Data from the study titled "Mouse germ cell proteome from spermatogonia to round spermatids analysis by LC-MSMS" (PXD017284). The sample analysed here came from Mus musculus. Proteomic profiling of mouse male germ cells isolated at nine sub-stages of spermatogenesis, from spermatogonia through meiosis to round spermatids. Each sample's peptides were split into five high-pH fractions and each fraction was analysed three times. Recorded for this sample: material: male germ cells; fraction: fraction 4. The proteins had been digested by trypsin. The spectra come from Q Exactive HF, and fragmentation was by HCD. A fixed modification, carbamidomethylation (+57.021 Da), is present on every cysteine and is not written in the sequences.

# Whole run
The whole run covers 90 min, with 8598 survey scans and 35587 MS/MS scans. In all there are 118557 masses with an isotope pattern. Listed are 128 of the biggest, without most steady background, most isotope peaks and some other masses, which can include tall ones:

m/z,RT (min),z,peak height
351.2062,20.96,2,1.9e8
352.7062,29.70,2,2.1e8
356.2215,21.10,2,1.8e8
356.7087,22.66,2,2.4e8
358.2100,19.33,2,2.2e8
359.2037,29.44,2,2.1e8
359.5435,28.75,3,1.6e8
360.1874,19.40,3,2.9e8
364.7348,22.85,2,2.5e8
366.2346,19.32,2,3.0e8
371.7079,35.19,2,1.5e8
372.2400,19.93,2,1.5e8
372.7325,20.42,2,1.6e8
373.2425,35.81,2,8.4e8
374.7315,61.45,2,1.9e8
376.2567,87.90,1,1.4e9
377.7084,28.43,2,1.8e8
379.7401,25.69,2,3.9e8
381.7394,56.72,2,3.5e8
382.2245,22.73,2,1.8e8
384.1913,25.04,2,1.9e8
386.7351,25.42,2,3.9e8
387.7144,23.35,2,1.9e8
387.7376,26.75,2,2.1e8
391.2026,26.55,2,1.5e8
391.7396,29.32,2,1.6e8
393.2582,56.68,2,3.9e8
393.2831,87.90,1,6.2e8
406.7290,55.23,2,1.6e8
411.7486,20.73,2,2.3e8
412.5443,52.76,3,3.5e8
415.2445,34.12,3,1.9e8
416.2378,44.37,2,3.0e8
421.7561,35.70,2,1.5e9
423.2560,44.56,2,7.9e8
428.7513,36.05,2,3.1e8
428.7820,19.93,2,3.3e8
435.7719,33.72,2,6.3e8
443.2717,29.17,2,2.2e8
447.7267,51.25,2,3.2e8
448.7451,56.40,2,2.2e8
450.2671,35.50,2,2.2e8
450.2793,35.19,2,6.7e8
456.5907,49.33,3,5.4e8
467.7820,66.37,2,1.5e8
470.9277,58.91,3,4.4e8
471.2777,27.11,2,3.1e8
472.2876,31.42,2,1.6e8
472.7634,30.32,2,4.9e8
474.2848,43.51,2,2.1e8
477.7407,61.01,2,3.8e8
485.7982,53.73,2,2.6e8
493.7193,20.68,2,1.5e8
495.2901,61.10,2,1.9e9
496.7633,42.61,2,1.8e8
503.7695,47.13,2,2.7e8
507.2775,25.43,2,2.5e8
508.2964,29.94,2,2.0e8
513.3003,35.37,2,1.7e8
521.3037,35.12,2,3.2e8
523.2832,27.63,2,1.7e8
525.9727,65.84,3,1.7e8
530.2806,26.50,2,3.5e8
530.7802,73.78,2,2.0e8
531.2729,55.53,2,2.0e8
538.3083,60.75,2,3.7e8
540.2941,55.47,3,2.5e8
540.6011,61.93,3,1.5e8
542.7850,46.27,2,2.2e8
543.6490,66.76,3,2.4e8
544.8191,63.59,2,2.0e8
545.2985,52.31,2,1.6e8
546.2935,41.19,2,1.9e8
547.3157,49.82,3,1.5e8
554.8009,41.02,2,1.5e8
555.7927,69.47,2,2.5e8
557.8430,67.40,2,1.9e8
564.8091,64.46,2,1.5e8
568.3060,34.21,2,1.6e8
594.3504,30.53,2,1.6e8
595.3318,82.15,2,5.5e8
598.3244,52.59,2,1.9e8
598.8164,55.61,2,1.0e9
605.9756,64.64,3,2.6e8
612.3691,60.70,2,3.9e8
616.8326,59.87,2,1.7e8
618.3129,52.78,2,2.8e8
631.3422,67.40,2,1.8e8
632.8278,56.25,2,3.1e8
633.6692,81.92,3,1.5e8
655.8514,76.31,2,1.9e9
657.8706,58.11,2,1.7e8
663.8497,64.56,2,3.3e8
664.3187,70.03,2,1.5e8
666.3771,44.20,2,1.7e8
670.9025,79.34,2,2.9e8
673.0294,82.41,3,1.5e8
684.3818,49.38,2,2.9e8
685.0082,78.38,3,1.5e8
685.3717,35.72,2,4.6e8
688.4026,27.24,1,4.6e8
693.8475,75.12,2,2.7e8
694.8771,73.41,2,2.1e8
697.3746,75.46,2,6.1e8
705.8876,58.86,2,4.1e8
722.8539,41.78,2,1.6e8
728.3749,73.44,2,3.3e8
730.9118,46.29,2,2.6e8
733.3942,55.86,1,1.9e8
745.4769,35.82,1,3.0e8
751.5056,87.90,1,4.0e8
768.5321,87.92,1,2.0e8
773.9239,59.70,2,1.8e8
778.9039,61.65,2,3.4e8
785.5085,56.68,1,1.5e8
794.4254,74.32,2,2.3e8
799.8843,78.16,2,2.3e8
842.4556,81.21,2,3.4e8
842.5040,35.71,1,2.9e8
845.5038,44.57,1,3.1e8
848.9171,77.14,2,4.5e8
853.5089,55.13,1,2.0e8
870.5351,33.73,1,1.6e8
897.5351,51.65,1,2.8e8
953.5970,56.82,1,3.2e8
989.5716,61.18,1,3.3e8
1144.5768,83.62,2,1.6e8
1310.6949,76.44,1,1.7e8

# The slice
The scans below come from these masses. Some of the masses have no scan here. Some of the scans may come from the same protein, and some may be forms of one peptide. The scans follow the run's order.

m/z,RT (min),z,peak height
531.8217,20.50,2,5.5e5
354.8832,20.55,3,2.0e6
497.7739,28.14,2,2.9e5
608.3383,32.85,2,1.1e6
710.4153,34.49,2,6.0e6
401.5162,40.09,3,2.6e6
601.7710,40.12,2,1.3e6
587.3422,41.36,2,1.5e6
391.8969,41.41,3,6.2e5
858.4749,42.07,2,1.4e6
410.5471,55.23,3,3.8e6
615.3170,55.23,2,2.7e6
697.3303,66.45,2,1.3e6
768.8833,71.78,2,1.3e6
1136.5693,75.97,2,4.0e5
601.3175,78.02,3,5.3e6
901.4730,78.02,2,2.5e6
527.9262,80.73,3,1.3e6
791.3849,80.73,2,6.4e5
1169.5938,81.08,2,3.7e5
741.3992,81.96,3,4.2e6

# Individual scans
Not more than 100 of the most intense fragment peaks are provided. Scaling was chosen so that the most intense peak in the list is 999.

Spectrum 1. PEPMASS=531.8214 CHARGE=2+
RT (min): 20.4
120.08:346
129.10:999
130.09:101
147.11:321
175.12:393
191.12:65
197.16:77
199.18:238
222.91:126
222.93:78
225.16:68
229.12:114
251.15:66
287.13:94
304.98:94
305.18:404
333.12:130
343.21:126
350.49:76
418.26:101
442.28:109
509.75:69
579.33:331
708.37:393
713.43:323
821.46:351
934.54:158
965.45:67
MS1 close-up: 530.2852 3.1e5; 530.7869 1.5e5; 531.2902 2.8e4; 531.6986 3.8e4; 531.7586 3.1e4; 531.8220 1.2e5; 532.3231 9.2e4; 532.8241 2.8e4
Ranking:
1) KLLEHVAPR 99%
Peaks accounted for:
y6	708.37
y1	175.12
y7	821.46
y5	579.33
y8	934.54
y3	343.21
y4	442.28
b2-NH3	225.16

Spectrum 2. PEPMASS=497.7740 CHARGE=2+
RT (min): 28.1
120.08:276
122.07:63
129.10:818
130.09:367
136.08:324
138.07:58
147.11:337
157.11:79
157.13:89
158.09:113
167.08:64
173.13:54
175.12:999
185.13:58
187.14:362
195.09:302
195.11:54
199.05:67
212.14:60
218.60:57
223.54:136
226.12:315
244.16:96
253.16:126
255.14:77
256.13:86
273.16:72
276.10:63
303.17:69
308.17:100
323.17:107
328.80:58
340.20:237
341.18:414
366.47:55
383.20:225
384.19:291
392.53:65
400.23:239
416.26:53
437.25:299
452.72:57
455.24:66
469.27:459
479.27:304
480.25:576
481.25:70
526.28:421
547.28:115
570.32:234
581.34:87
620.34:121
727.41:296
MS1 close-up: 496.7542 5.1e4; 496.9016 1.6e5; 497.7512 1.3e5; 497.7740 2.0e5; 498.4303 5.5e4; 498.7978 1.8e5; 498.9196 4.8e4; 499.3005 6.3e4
Ranking:
1) HGIFAPPQK 99%
Peaks accounted for:
y1-H2O	129.10
y4	469.27
b5	526.28
y1-NH3	130.09
y1	147.11
b2	195.09
imm. F	120.08
int(PPQ)	323.17
b3	308.17
b4	455.24

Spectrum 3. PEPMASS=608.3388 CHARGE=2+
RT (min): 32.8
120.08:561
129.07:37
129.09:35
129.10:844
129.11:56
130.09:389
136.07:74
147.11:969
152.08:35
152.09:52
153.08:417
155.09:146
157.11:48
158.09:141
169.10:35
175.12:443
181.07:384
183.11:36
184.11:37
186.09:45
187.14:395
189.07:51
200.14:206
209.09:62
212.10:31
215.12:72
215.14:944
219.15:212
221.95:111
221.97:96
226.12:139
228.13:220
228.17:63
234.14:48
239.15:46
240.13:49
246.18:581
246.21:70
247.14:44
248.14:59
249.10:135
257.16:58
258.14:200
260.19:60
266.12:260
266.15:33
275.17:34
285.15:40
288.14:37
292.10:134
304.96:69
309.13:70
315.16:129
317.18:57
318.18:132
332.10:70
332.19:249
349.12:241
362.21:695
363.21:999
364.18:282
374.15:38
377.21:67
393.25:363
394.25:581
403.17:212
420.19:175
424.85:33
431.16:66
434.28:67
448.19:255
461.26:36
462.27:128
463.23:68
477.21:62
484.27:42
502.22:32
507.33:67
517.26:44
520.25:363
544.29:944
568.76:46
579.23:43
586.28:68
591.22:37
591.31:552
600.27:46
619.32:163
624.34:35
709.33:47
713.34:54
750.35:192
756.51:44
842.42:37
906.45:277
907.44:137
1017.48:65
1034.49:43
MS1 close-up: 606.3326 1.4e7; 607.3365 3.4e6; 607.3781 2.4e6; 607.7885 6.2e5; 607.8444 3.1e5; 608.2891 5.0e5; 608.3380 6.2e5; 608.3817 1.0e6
Ranking: unidentified

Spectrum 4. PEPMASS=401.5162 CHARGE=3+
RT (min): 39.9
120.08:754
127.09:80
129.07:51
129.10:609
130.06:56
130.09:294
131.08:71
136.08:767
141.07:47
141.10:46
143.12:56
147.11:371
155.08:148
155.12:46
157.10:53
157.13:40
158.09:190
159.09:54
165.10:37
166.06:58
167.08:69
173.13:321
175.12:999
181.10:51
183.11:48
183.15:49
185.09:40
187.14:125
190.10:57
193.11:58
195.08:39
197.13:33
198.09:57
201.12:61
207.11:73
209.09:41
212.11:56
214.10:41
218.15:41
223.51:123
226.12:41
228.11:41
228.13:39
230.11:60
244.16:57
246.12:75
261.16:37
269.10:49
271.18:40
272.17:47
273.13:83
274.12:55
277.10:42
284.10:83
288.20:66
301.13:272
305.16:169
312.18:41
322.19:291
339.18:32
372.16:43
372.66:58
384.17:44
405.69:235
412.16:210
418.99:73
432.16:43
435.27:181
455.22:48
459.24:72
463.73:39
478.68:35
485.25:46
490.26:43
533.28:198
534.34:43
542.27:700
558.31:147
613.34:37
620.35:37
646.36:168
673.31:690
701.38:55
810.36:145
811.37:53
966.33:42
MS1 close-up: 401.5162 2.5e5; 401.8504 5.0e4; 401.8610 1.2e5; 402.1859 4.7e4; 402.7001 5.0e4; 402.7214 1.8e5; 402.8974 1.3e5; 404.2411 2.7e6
Ranking:
1) TQYHMGYFR 99%
Peaks accounted for:
y1	175.12
imm. Y	136.08
imm. F	120.08
y4	542.27
y5	673.31
y2	322.19
int(YH)	301.13
y6++	405.69
y1-NH3	158.09
y2-NH3	305.16
y6	810.36
int(YH-CO)	273.13
b2	230.11
b2-H2O	212.11
int(HM)	269.10
y3	485.25

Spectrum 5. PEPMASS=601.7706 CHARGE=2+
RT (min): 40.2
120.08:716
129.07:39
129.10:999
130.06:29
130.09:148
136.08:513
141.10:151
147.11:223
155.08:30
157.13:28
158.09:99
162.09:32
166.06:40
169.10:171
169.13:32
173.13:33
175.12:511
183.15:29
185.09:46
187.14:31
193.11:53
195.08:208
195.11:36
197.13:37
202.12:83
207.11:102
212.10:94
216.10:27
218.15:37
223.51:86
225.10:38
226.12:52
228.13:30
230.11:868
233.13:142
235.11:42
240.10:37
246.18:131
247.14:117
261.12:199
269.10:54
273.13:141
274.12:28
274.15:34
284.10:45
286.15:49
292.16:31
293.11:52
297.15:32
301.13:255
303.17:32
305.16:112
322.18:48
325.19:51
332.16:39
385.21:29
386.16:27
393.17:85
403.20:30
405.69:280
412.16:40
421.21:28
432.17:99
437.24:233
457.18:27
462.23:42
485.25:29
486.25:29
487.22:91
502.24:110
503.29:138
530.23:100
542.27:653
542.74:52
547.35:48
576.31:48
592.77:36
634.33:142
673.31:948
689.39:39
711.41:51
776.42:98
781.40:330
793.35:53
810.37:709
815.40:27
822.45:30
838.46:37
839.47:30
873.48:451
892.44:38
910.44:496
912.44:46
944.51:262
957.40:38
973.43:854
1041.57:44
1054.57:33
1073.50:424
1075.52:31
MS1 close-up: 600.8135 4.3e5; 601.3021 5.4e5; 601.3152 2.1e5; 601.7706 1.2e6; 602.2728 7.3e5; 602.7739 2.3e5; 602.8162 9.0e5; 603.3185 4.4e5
Same neutral mass as scan 4, in a different charge state and at about the same time. The peaks in common include scan 4's b2, y1, y2, y3, y4, y5, y6 and y6++.
Ranking:
1) TQYHMGYFR 99%
Peaks accounted for:
y5	673.31
b2	230.11
y7	973.43
imm. F	120.08
y6	810.37
y4	542.27
imm. Y	136.08
y1	175.12
y6++	405.69
int(YH)	301.13
int(YH-CO)	273.13
y2-NH3	305.16
a4	502.24
b4	530.23
y1-NH3	158.09
int(YHM)	432.17
b2-H2O	212.10
y7++	487.22
b3	393.17
a2	202.12
int(HM)	269.10
y6-NH3	793.35
y8-NH3++	542.74
y2	322.18
precursor-H2O++	592.77
y3	485.25

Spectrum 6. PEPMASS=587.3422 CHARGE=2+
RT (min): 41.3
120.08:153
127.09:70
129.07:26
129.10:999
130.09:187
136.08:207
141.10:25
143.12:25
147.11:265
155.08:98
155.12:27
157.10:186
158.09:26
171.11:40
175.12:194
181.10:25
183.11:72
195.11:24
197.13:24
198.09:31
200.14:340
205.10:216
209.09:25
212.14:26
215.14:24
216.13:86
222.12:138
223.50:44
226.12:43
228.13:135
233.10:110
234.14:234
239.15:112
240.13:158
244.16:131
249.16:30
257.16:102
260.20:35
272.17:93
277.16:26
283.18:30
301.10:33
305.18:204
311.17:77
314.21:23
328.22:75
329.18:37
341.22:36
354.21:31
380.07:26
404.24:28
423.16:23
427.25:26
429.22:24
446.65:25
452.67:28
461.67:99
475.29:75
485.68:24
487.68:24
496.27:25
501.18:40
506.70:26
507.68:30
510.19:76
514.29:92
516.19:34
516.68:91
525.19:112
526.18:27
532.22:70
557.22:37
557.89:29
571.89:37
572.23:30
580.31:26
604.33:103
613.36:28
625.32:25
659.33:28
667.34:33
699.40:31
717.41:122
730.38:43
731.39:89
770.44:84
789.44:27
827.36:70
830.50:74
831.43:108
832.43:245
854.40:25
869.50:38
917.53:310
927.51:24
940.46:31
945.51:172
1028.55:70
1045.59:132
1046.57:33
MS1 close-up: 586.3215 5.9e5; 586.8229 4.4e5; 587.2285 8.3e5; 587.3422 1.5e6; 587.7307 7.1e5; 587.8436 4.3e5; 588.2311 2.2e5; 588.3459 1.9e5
Ranking:
1) KQSLLEAVASK 99%
Peaks accounted for:
y1-H2O	129.10
y9	917.53
y1	147.11
y2	234.14
y3	305.18
y1-NH3	130.09
b2-NH3	240.13
y10	1045.59
y7	717.41
b2-H2O	239.15
y6	604.33
b2	257.16
b10++	514.29
y2-H2O	216.13
b7	770.44
int(QSL-H2O)	311.17
y5	475.29
y8	830.50
y10-NH3	1028.55
b8	869.50
int(QSL)	329.18
b6	699.40
y4	404.24
int(LLEA)	427.25
int(SLL)	314.21

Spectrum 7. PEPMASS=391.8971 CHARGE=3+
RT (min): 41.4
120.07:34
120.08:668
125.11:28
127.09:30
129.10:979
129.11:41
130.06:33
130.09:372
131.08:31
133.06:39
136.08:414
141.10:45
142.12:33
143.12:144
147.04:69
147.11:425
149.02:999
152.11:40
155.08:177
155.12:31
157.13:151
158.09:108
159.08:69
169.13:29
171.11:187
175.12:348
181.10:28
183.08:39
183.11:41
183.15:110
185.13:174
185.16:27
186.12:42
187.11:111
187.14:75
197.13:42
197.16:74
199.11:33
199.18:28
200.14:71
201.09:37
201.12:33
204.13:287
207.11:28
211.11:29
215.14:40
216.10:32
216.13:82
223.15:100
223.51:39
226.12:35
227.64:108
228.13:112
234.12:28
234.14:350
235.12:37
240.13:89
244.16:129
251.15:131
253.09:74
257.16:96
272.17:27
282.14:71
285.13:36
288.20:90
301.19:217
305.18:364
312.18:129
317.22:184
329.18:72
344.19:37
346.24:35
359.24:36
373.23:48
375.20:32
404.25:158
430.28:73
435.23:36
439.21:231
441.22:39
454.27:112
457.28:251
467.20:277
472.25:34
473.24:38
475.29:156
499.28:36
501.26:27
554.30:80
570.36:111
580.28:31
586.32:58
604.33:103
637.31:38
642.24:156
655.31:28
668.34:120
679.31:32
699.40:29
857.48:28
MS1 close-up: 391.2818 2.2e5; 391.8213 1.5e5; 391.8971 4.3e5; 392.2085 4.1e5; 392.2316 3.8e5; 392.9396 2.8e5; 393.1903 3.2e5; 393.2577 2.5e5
The same neutral mass as scan 6, in a different charge state and at about the same time. Recurring here: that scan's b2, b6, y1, y2, y3, y4, y5 and y6.
Ranking:
1) KQSLLEAVASK 99%
Peaks accounted for:
y1-H2O	129.10
b2-H2O++	120.08
y1	147.11
y1-NH3	130.09
y3	305.18
y2	234.14
b4	457.28
y4	404.25
y5	475.29
b5	570.36
y6	604.33
b2	257.16
b2-NH3	240.13
y2-H2O	216.13
int(QSL)	329.18
y6-H2O	586.32
b3	344.19
b6	699.40

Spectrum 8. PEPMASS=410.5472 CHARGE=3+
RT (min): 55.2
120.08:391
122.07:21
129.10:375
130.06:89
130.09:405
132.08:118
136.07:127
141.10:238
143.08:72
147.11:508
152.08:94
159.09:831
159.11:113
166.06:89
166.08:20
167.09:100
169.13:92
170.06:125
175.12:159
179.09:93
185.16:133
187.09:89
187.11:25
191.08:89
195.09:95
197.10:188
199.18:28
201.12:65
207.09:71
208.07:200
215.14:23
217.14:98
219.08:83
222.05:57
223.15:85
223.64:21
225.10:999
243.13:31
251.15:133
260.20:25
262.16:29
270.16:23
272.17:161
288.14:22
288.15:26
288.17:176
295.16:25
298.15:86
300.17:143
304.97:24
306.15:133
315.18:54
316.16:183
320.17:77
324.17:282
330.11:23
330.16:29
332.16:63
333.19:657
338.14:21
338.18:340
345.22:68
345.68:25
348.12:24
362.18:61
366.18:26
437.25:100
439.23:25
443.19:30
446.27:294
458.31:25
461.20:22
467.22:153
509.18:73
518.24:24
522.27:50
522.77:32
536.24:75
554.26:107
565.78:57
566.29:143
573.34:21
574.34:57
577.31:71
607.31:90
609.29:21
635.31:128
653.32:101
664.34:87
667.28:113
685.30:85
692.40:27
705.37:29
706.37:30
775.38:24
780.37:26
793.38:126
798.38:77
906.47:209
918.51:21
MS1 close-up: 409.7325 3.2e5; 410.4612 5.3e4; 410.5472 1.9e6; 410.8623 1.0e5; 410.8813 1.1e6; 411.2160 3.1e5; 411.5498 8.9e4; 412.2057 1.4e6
Ranking:
1) VSHLESMLWK 99%
Peaks accounted for:
imm. W	159.09
y2	333.19
y1	147.11
y1-NH3	130.09
y1-H2O	129.10
int(SHL)	338.18
y3	446.27
b3	324.17
y7	906.47
y2-NH3	316.16
int(SHLE)	467.22
b5	566.29
b3-H2O	306.15
b6-H2O	635.31
y6	793.38
a2	159.11
b6	653.32
b4	437.25
y5	664.34
int(SHL-H2O)	320.17
y4	577.31
int(SML)	332.16
y9++	565.78
y2-H2O	315.18
y8++	522.27
b2	187.11
int(ESM)	348.12
y6-H2O	775.38
int(ESM-H2O)	330.11
int(LESM)	461.20
y3++	223.64

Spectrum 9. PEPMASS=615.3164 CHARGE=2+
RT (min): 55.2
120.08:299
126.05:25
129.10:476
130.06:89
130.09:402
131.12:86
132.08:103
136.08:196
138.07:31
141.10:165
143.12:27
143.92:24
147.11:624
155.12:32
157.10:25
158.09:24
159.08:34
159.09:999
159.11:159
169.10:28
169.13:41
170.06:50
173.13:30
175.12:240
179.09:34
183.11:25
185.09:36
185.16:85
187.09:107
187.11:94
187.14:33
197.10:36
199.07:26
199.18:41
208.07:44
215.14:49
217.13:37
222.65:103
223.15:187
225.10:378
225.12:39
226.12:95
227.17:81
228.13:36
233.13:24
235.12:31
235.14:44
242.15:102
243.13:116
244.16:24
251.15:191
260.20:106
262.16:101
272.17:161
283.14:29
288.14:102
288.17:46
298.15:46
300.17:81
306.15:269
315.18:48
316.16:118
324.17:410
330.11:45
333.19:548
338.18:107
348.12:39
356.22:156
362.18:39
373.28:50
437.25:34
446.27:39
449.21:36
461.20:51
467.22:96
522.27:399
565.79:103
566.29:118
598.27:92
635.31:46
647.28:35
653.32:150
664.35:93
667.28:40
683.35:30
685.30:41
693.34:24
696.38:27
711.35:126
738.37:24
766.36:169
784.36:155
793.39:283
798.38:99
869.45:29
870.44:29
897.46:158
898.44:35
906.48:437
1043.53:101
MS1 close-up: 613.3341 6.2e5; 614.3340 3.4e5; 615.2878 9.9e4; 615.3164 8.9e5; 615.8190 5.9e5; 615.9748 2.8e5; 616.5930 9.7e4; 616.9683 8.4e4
The same neutral mass as scan 8, at another charge and at about the same time. Recurring here: scan 8's y1, y2, y3, y5, y6, y7, y8++ and y9++.
Ranking:
1) VSHLESMLWK 99%
Peaks accounted for:
imm. W	159.09
y1	147.11
y2	333.19
y1-H2O	129.10
y7	906.48
b3	324.17
y1-NH3	130.09
y8++	522.27
int(SH)	225.10
y6	793.39
b3-H2O	306.15
int(HL)	251.15
int(HL-CO)	223.15
b7-H2O	766.36
int(LW-CO)	272.17
a2	159.11
b7	784.36
b6	653.32
y2-NH3	316.16
b5	566.29
int(LE)	243.13
int(SHL)	338.18
y9++	565.79
y8	1043.53
int(SHLE)	467.22
b2	187.11
y5	664.35
int(LW)	300.17
int(LESM)	461.20
int(LE-CO)	215.14
y2-H2O	315.18
b6-H2O	635.31
int(ESM-H2O)	330.11
int(ESM)	348.12
y3	446.27
int(LE-H2O)	225.12
int(SH-CO)	197.10
b4	437.25
b2-H2O	169.10

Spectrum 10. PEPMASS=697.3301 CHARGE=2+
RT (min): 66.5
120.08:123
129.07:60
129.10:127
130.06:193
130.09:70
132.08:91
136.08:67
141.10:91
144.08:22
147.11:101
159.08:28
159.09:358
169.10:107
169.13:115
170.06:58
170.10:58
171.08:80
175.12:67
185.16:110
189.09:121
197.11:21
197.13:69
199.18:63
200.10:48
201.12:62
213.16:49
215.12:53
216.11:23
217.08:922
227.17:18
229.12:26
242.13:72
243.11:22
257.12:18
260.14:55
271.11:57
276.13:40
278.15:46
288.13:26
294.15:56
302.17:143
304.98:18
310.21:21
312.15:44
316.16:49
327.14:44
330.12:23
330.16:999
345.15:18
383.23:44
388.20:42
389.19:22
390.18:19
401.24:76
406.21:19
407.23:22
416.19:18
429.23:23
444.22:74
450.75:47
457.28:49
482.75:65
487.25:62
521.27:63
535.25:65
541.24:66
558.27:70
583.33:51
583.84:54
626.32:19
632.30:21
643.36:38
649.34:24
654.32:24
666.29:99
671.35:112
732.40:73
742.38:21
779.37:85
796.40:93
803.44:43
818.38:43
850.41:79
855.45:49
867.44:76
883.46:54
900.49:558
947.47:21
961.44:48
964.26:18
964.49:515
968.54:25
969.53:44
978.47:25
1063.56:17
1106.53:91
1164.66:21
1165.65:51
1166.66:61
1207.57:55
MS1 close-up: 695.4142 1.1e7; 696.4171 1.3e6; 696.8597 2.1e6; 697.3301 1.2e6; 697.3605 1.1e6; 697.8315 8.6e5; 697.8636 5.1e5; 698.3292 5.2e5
Ranking:
1) WTGAQALMEQMK 99%
Peaks accounted for:
imm. W	159.09
y1-H2O	129.10
y1	147.11
y5	666.29
y10	1106.53
y6	779.37
y7	850.41
y1-NH3	130.09
y4	535.25
a2	260.14
y11	1207.57
y8-NH3	961.44
y2	278.15
b3-H2O	327.14
y3-H2O	388.20
b2	288.13
y8	978.47
y3-NH3	389.19
y3	406.21
b4	416.19
b3	345.15

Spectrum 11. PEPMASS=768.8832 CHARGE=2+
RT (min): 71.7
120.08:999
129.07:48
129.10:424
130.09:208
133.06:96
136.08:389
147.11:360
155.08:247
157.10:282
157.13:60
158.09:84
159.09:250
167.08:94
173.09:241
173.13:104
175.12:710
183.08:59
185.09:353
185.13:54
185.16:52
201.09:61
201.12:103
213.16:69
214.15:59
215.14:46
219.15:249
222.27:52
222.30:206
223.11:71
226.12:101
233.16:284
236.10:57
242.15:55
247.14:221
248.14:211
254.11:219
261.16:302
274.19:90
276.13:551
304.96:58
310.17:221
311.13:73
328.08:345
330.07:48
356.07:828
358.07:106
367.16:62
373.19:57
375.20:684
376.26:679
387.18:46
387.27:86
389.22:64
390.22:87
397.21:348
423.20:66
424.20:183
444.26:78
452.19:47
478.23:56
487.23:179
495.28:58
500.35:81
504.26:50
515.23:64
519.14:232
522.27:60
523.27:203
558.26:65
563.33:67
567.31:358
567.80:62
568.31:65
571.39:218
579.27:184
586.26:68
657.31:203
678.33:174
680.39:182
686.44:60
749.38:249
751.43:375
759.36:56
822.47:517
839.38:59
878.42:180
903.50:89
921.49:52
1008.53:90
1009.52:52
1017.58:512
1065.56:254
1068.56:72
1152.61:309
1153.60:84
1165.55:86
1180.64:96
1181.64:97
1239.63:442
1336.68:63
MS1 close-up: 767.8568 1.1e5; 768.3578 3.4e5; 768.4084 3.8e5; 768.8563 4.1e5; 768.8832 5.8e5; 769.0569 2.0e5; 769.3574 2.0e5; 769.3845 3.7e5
Ranking:
1) EAPSSGWAALGLSYK 99%
Peaks accounted for:
y8	822.47
y12	1239.63
y1-H2O	129.10
imm. Y	136.08
y7	751.43
y1	147.11
y5	567.31
y3	397.21
y10	1065.56
imm. W	159.09
a2	173.09
y2	310.17
y1-NH3	130.09
y6	680.39
y13	1336.68
b4-H2O	367.16
y11-H2O++	567.80
b2	201.09
b2-H2O	183.08
int(ALG)	242.15

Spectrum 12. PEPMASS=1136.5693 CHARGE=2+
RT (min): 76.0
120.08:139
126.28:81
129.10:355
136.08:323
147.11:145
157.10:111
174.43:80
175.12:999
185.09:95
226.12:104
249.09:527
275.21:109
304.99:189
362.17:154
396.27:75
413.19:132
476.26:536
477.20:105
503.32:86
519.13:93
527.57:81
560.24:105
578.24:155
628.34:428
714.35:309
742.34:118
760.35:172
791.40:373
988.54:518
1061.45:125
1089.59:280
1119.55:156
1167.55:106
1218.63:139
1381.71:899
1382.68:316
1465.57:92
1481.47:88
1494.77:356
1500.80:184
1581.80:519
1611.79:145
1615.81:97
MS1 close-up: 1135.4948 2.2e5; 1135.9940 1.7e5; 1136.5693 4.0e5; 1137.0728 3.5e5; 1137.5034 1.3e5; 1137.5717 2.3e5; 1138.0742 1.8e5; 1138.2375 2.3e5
Ranking:
1) M[+15.9949]TLDTLSIYETPSMGLLDKK 99%
Peaks accounted for:
y12	1381.71
b2	249.09
y14	1581.80
y9	988.54
y14++	791.40
y13	1494.77
y1-H2O	129.10
imm. Y	136.08
y10	1089.59
b7-H2O	760.35
b10-CH4SO	1119.55
b5	578.24
b3	362.17
y1	147.11
y11	1218.63
y2	275.21
b5-H2O	560.24
b4	477.20
b2-CH4SO	185.09
y4	503.32

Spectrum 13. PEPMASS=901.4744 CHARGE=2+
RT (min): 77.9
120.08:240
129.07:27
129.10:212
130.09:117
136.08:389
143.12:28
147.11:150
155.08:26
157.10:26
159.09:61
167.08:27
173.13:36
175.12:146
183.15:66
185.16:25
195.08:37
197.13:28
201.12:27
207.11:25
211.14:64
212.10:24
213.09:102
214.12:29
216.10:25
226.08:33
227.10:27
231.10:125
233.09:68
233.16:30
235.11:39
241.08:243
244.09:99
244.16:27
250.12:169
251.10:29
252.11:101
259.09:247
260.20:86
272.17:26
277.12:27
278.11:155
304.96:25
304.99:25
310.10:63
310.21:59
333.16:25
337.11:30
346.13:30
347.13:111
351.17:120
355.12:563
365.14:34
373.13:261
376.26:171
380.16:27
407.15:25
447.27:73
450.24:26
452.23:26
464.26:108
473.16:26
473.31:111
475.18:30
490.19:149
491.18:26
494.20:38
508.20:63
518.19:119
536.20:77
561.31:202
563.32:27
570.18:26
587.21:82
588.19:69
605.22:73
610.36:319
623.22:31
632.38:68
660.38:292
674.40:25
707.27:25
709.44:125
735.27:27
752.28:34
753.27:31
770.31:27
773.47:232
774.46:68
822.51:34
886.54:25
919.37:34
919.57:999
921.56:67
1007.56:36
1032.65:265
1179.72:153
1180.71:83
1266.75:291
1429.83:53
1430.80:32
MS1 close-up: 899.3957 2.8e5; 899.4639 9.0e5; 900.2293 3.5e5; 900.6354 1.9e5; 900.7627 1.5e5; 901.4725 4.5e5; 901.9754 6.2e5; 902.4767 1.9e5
Ranking:
1) EENYSFLPLVHNVIK 99%
Peaks accounted for:
y8	919.57
b3-H2O	355.12
imm. Y	136.08
y5	610.36
int(PLVHNV)	660.38
y11	1266.75
y9	1032.65
b3	373.13
b2	259.09
b2-H2O	241.08
imm. F	120.08
y1-H2O	129.10
int(PLVHN)	561.31
int(NY-CO)	250.12
int(NY)	278.11
y10	1179.72
y1	147.11
y6	709.44
a2	231.10
int(VHN)	351.17
b4-H2O	518.19
y1-NH3	130.09
y4	473.31
int(NYS-H2O)	347.13
int(LVHN)	464.26
int(HN)	252.11
int(EN)	244.09
y2	260.20
b4	536.20
int(PLVH)	447.27
b5-H2O	605.22
int(YS-H2O)	233.09
int(LP-CO)	183.15
int(LP)	211.14
a4	508.20
int(PLV)	310.21
int(SF)	235.11
int(NYS)	365.14
y7	822.51
b6-H2O	752.28
int(EN-H2O)	226.08
b6-NH3	753.27
int(NV)	214.12
int(YS)	251.10
int(VHNV)	450.24
int(EN-CO)	216.10
int(ENY)	407.15
int(SF-CO)	207.11

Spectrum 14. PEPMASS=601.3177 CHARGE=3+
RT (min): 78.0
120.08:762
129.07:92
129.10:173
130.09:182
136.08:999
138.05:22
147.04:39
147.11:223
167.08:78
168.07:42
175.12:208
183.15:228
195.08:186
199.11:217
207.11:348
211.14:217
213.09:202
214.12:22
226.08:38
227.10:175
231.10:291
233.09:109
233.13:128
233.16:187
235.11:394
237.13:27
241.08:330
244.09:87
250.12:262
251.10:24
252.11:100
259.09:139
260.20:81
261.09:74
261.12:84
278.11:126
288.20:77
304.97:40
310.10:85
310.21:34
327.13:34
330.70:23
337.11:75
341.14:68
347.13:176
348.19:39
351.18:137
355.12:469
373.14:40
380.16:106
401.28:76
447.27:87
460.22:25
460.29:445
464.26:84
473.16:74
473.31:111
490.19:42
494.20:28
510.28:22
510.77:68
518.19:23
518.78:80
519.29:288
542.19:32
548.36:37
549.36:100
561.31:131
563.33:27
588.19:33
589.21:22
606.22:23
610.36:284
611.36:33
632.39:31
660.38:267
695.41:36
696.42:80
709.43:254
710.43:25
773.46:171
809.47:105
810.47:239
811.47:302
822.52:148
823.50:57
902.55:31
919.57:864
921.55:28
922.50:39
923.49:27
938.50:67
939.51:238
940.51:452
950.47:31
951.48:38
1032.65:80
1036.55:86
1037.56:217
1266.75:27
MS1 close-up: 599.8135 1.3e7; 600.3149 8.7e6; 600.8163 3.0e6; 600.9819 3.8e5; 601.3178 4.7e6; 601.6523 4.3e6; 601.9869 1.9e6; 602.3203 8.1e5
The same neutral mass as scan 13, in a different charge state and at about the same time. The peaks in common include scan 13's y2, y4, y5, y6, y7, y8, y9 and y11.
Ranking:
1) EENYSFLPLVHNVIK 99%
Peaks accounted for:
imm. Y	136.08
y8	919.57
imm. F	120.08
b3-H2O	355.12
y8++	460.29
int(SF)	235.11
int(SF-CO)	207.11
b2-H2O	241.08
a2	231.10
y5	610.36
int(PLVHNV)	660.38
int(NY-CO)	250.12
y6	709.43
int(LP-CO)	183.15
y1	147.11
int(LP)	211.14
y1-NH3	130.09
y1-H2O	129.10
y7	822.52
b2	259.09
int(VHN)	351.18
int(PLVHN)	561.31
int(NY)	278.11
y4	473.31
int(YS-H2O)	233.09
int(HN)	252.11
int(EN)	244.09
int(PLVH)	447.27
int(LVHN)	464.26
y2	260.20
y9	1032.65
int(SFL)	348.19
int(EN-H2O)	226.08
int(PLV)	310.21
y8-NH3	902.55
y11	1266.75
int(VH)	237.13
int(YS)	251.10
b4-H2O	518.19
int(NV)	214.12

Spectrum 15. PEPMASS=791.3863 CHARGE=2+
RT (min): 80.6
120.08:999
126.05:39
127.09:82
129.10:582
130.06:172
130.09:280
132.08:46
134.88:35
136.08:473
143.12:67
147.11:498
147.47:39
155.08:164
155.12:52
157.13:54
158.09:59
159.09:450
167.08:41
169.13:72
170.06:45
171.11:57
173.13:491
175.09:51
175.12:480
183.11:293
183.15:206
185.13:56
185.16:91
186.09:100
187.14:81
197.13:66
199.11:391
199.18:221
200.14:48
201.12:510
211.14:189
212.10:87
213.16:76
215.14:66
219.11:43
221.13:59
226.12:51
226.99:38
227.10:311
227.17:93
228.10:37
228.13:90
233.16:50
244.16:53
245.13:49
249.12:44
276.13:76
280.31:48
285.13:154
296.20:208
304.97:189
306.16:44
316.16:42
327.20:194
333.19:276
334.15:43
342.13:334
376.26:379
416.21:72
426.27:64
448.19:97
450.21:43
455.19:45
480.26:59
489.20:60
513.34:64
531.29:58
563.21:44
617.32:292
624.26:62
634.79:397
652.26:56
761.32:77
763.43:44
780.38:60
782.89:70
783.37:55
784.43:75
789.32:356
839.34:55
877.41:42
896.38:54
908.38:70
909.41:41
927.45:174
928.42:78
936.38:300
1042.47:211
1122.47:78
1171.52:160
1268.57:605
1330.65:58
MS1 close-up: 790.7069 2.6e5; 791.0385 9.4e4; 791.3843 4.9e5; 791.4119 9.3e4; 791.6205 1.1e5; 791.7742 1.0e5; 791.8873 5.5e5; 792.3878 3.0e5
Ranking:
1) LSLPEDFYHFWK 99%
Peaks accounted for:
imm. F	120.08
y9	1268.57
y1-H2O	129.10
b2	201.12
y1	147.11
a2	173.13
imm. Y	136.08
imm. W	159.09
y9++	634.79
int(PE-CO)	199.11
int(PEDFYH)	789.32
int(PED)	342.13
int(PE)	227.10
b2-H2O	183.11
y4	617.32
y1-NH3	130.09
y2	333.19
y7	1042.47
b3-H2O	296.20
int(LP-CO)	183.15
int(LP)	211.14
y6	927.45
y8	1171.52
int(FYH)	448.19
y5	780.38
int(PEDF)	489.20
y3	480.26
int(PEDFY)	652.26
y2-NH3	316.16

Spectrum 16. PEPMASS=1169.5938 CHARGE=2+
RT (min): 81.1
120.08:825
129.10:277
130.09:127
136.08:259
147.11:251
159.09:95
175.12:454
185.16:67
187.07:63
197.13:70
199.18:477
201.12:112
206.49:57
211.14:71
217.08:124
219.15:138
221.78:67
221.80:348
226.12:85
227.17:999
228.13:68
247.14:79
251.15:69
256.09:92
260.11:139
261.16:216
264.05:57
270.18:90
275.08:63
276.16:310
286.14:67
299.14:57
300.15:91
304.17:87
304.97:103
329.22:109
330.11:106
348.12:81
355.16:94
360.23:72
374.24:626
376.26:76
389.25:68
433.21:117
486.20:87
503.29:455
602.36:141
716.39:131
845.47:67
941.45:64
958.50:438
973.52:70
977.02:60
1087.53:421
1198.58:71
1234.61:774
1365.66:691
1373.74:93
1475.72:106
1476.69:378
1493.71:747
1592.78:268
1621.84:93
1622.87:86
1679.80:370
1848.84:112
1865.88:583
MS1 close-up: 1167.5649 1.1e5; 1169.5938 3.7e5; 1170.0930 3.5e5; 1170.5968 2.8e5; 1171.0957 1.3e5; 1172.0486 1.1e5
Ranking:
1) ILFVGESVQMFENQNVNLTR 99%
Peaks accounted for:
b2	227.17
imm. F	120.08
y10	1234.61
y12	1493.71
y11	1365.66
b3	374.24
y16	1865.88
a2	199.18
y4	503.29
y1	175.12
y8	958.50
y9	1087.53
y12-NH3	1476.69
y14	1679.80
y2	276.16
y13	1592.78
int(LF)	261.16
y5	602.36
int(QM)	260.11
int(FV-CO)	219.15
y6	716.39
int(ES)	217.08
int(FVGE)	433.21
y16-NH3	1848.84
y12-H2O	1475.72
int(FVG)	304.17
int(FV)	247.14
int(LFV)	360.23
b9	973.52
int(VQ)	228.13
y3	389.25
int(VGE)	286.14
b8	845.47
int(GE)	187.07

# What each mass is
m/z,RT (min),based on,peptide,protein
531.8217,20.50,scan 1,KLLEHVAPR,Sipa1
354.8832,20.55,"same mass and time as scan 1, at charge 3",KLLEHVAPR,Sipa1
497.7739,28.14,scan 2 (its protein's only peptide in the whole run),HGIFAPPQK,Cep350 (rests on one peptide)
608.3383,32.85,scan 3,unassigned,-
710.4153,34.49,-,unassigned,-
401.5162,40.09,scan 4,TQYHMGYFR,Hpf1
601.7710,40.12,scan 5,TQYHMGYFR,Hpf1
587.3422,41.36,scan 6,KQSLLEAVASK,Trappc12
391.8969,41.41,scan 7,KQSLLEAVASK,Trappc12
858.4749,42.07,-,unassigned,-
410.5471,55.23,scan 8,VSHLESMLWK,Sipa1
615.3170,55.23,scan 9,VSHLESMLWK,Sipa1
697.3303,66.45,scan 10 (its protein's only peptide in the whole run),WTGAQALMEQMK,Cep162 (rests on one peptide)
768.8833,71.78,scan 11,EAPSSGWAALGLSYK,Tubgcp4
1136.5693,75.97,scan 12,M[+15.9949]TLDTLSIYETPSMGLLDKK,Eif3b
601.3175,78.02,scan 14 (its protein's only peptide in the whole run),EENYSFLPLVHNVIK,Med9 (rests on one peptide)
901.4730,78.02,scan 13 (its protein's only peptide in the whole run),EENYSFLPLVHNVIK,Med9 (rests on one peptide)
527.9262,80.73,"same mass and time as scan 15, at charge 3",LSLPEDFYHFWK,Hpf1
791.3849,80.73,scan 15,LSLPEDFYHFWK,Hpf1
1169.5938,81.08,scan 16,ILFVGESVQMFENQNVNLTR,Tubgcp4
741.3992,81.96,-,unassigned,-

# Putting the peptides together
- Scans 1, 8 and 9: 2 peptides of Signal-induced proliferation-associated protein 1 (Sipa1, P46062). These scans cover residues 289-297 and 973-982 of its 1037 residues.
- Scans 4, 5 and 15: 2 peptides of Histone PARylation factor 1 (Hpf1, Q8CFE2). These scans cover residues 47-58 and 125-133 of its 346 residues.
- Scans 11 and 16: 2 peptides of Gamma-tubulin complex component 4 (Tubgcp4, Q9D4F8). These scans cover residues 276-295 and 444-458 of its 667 residues.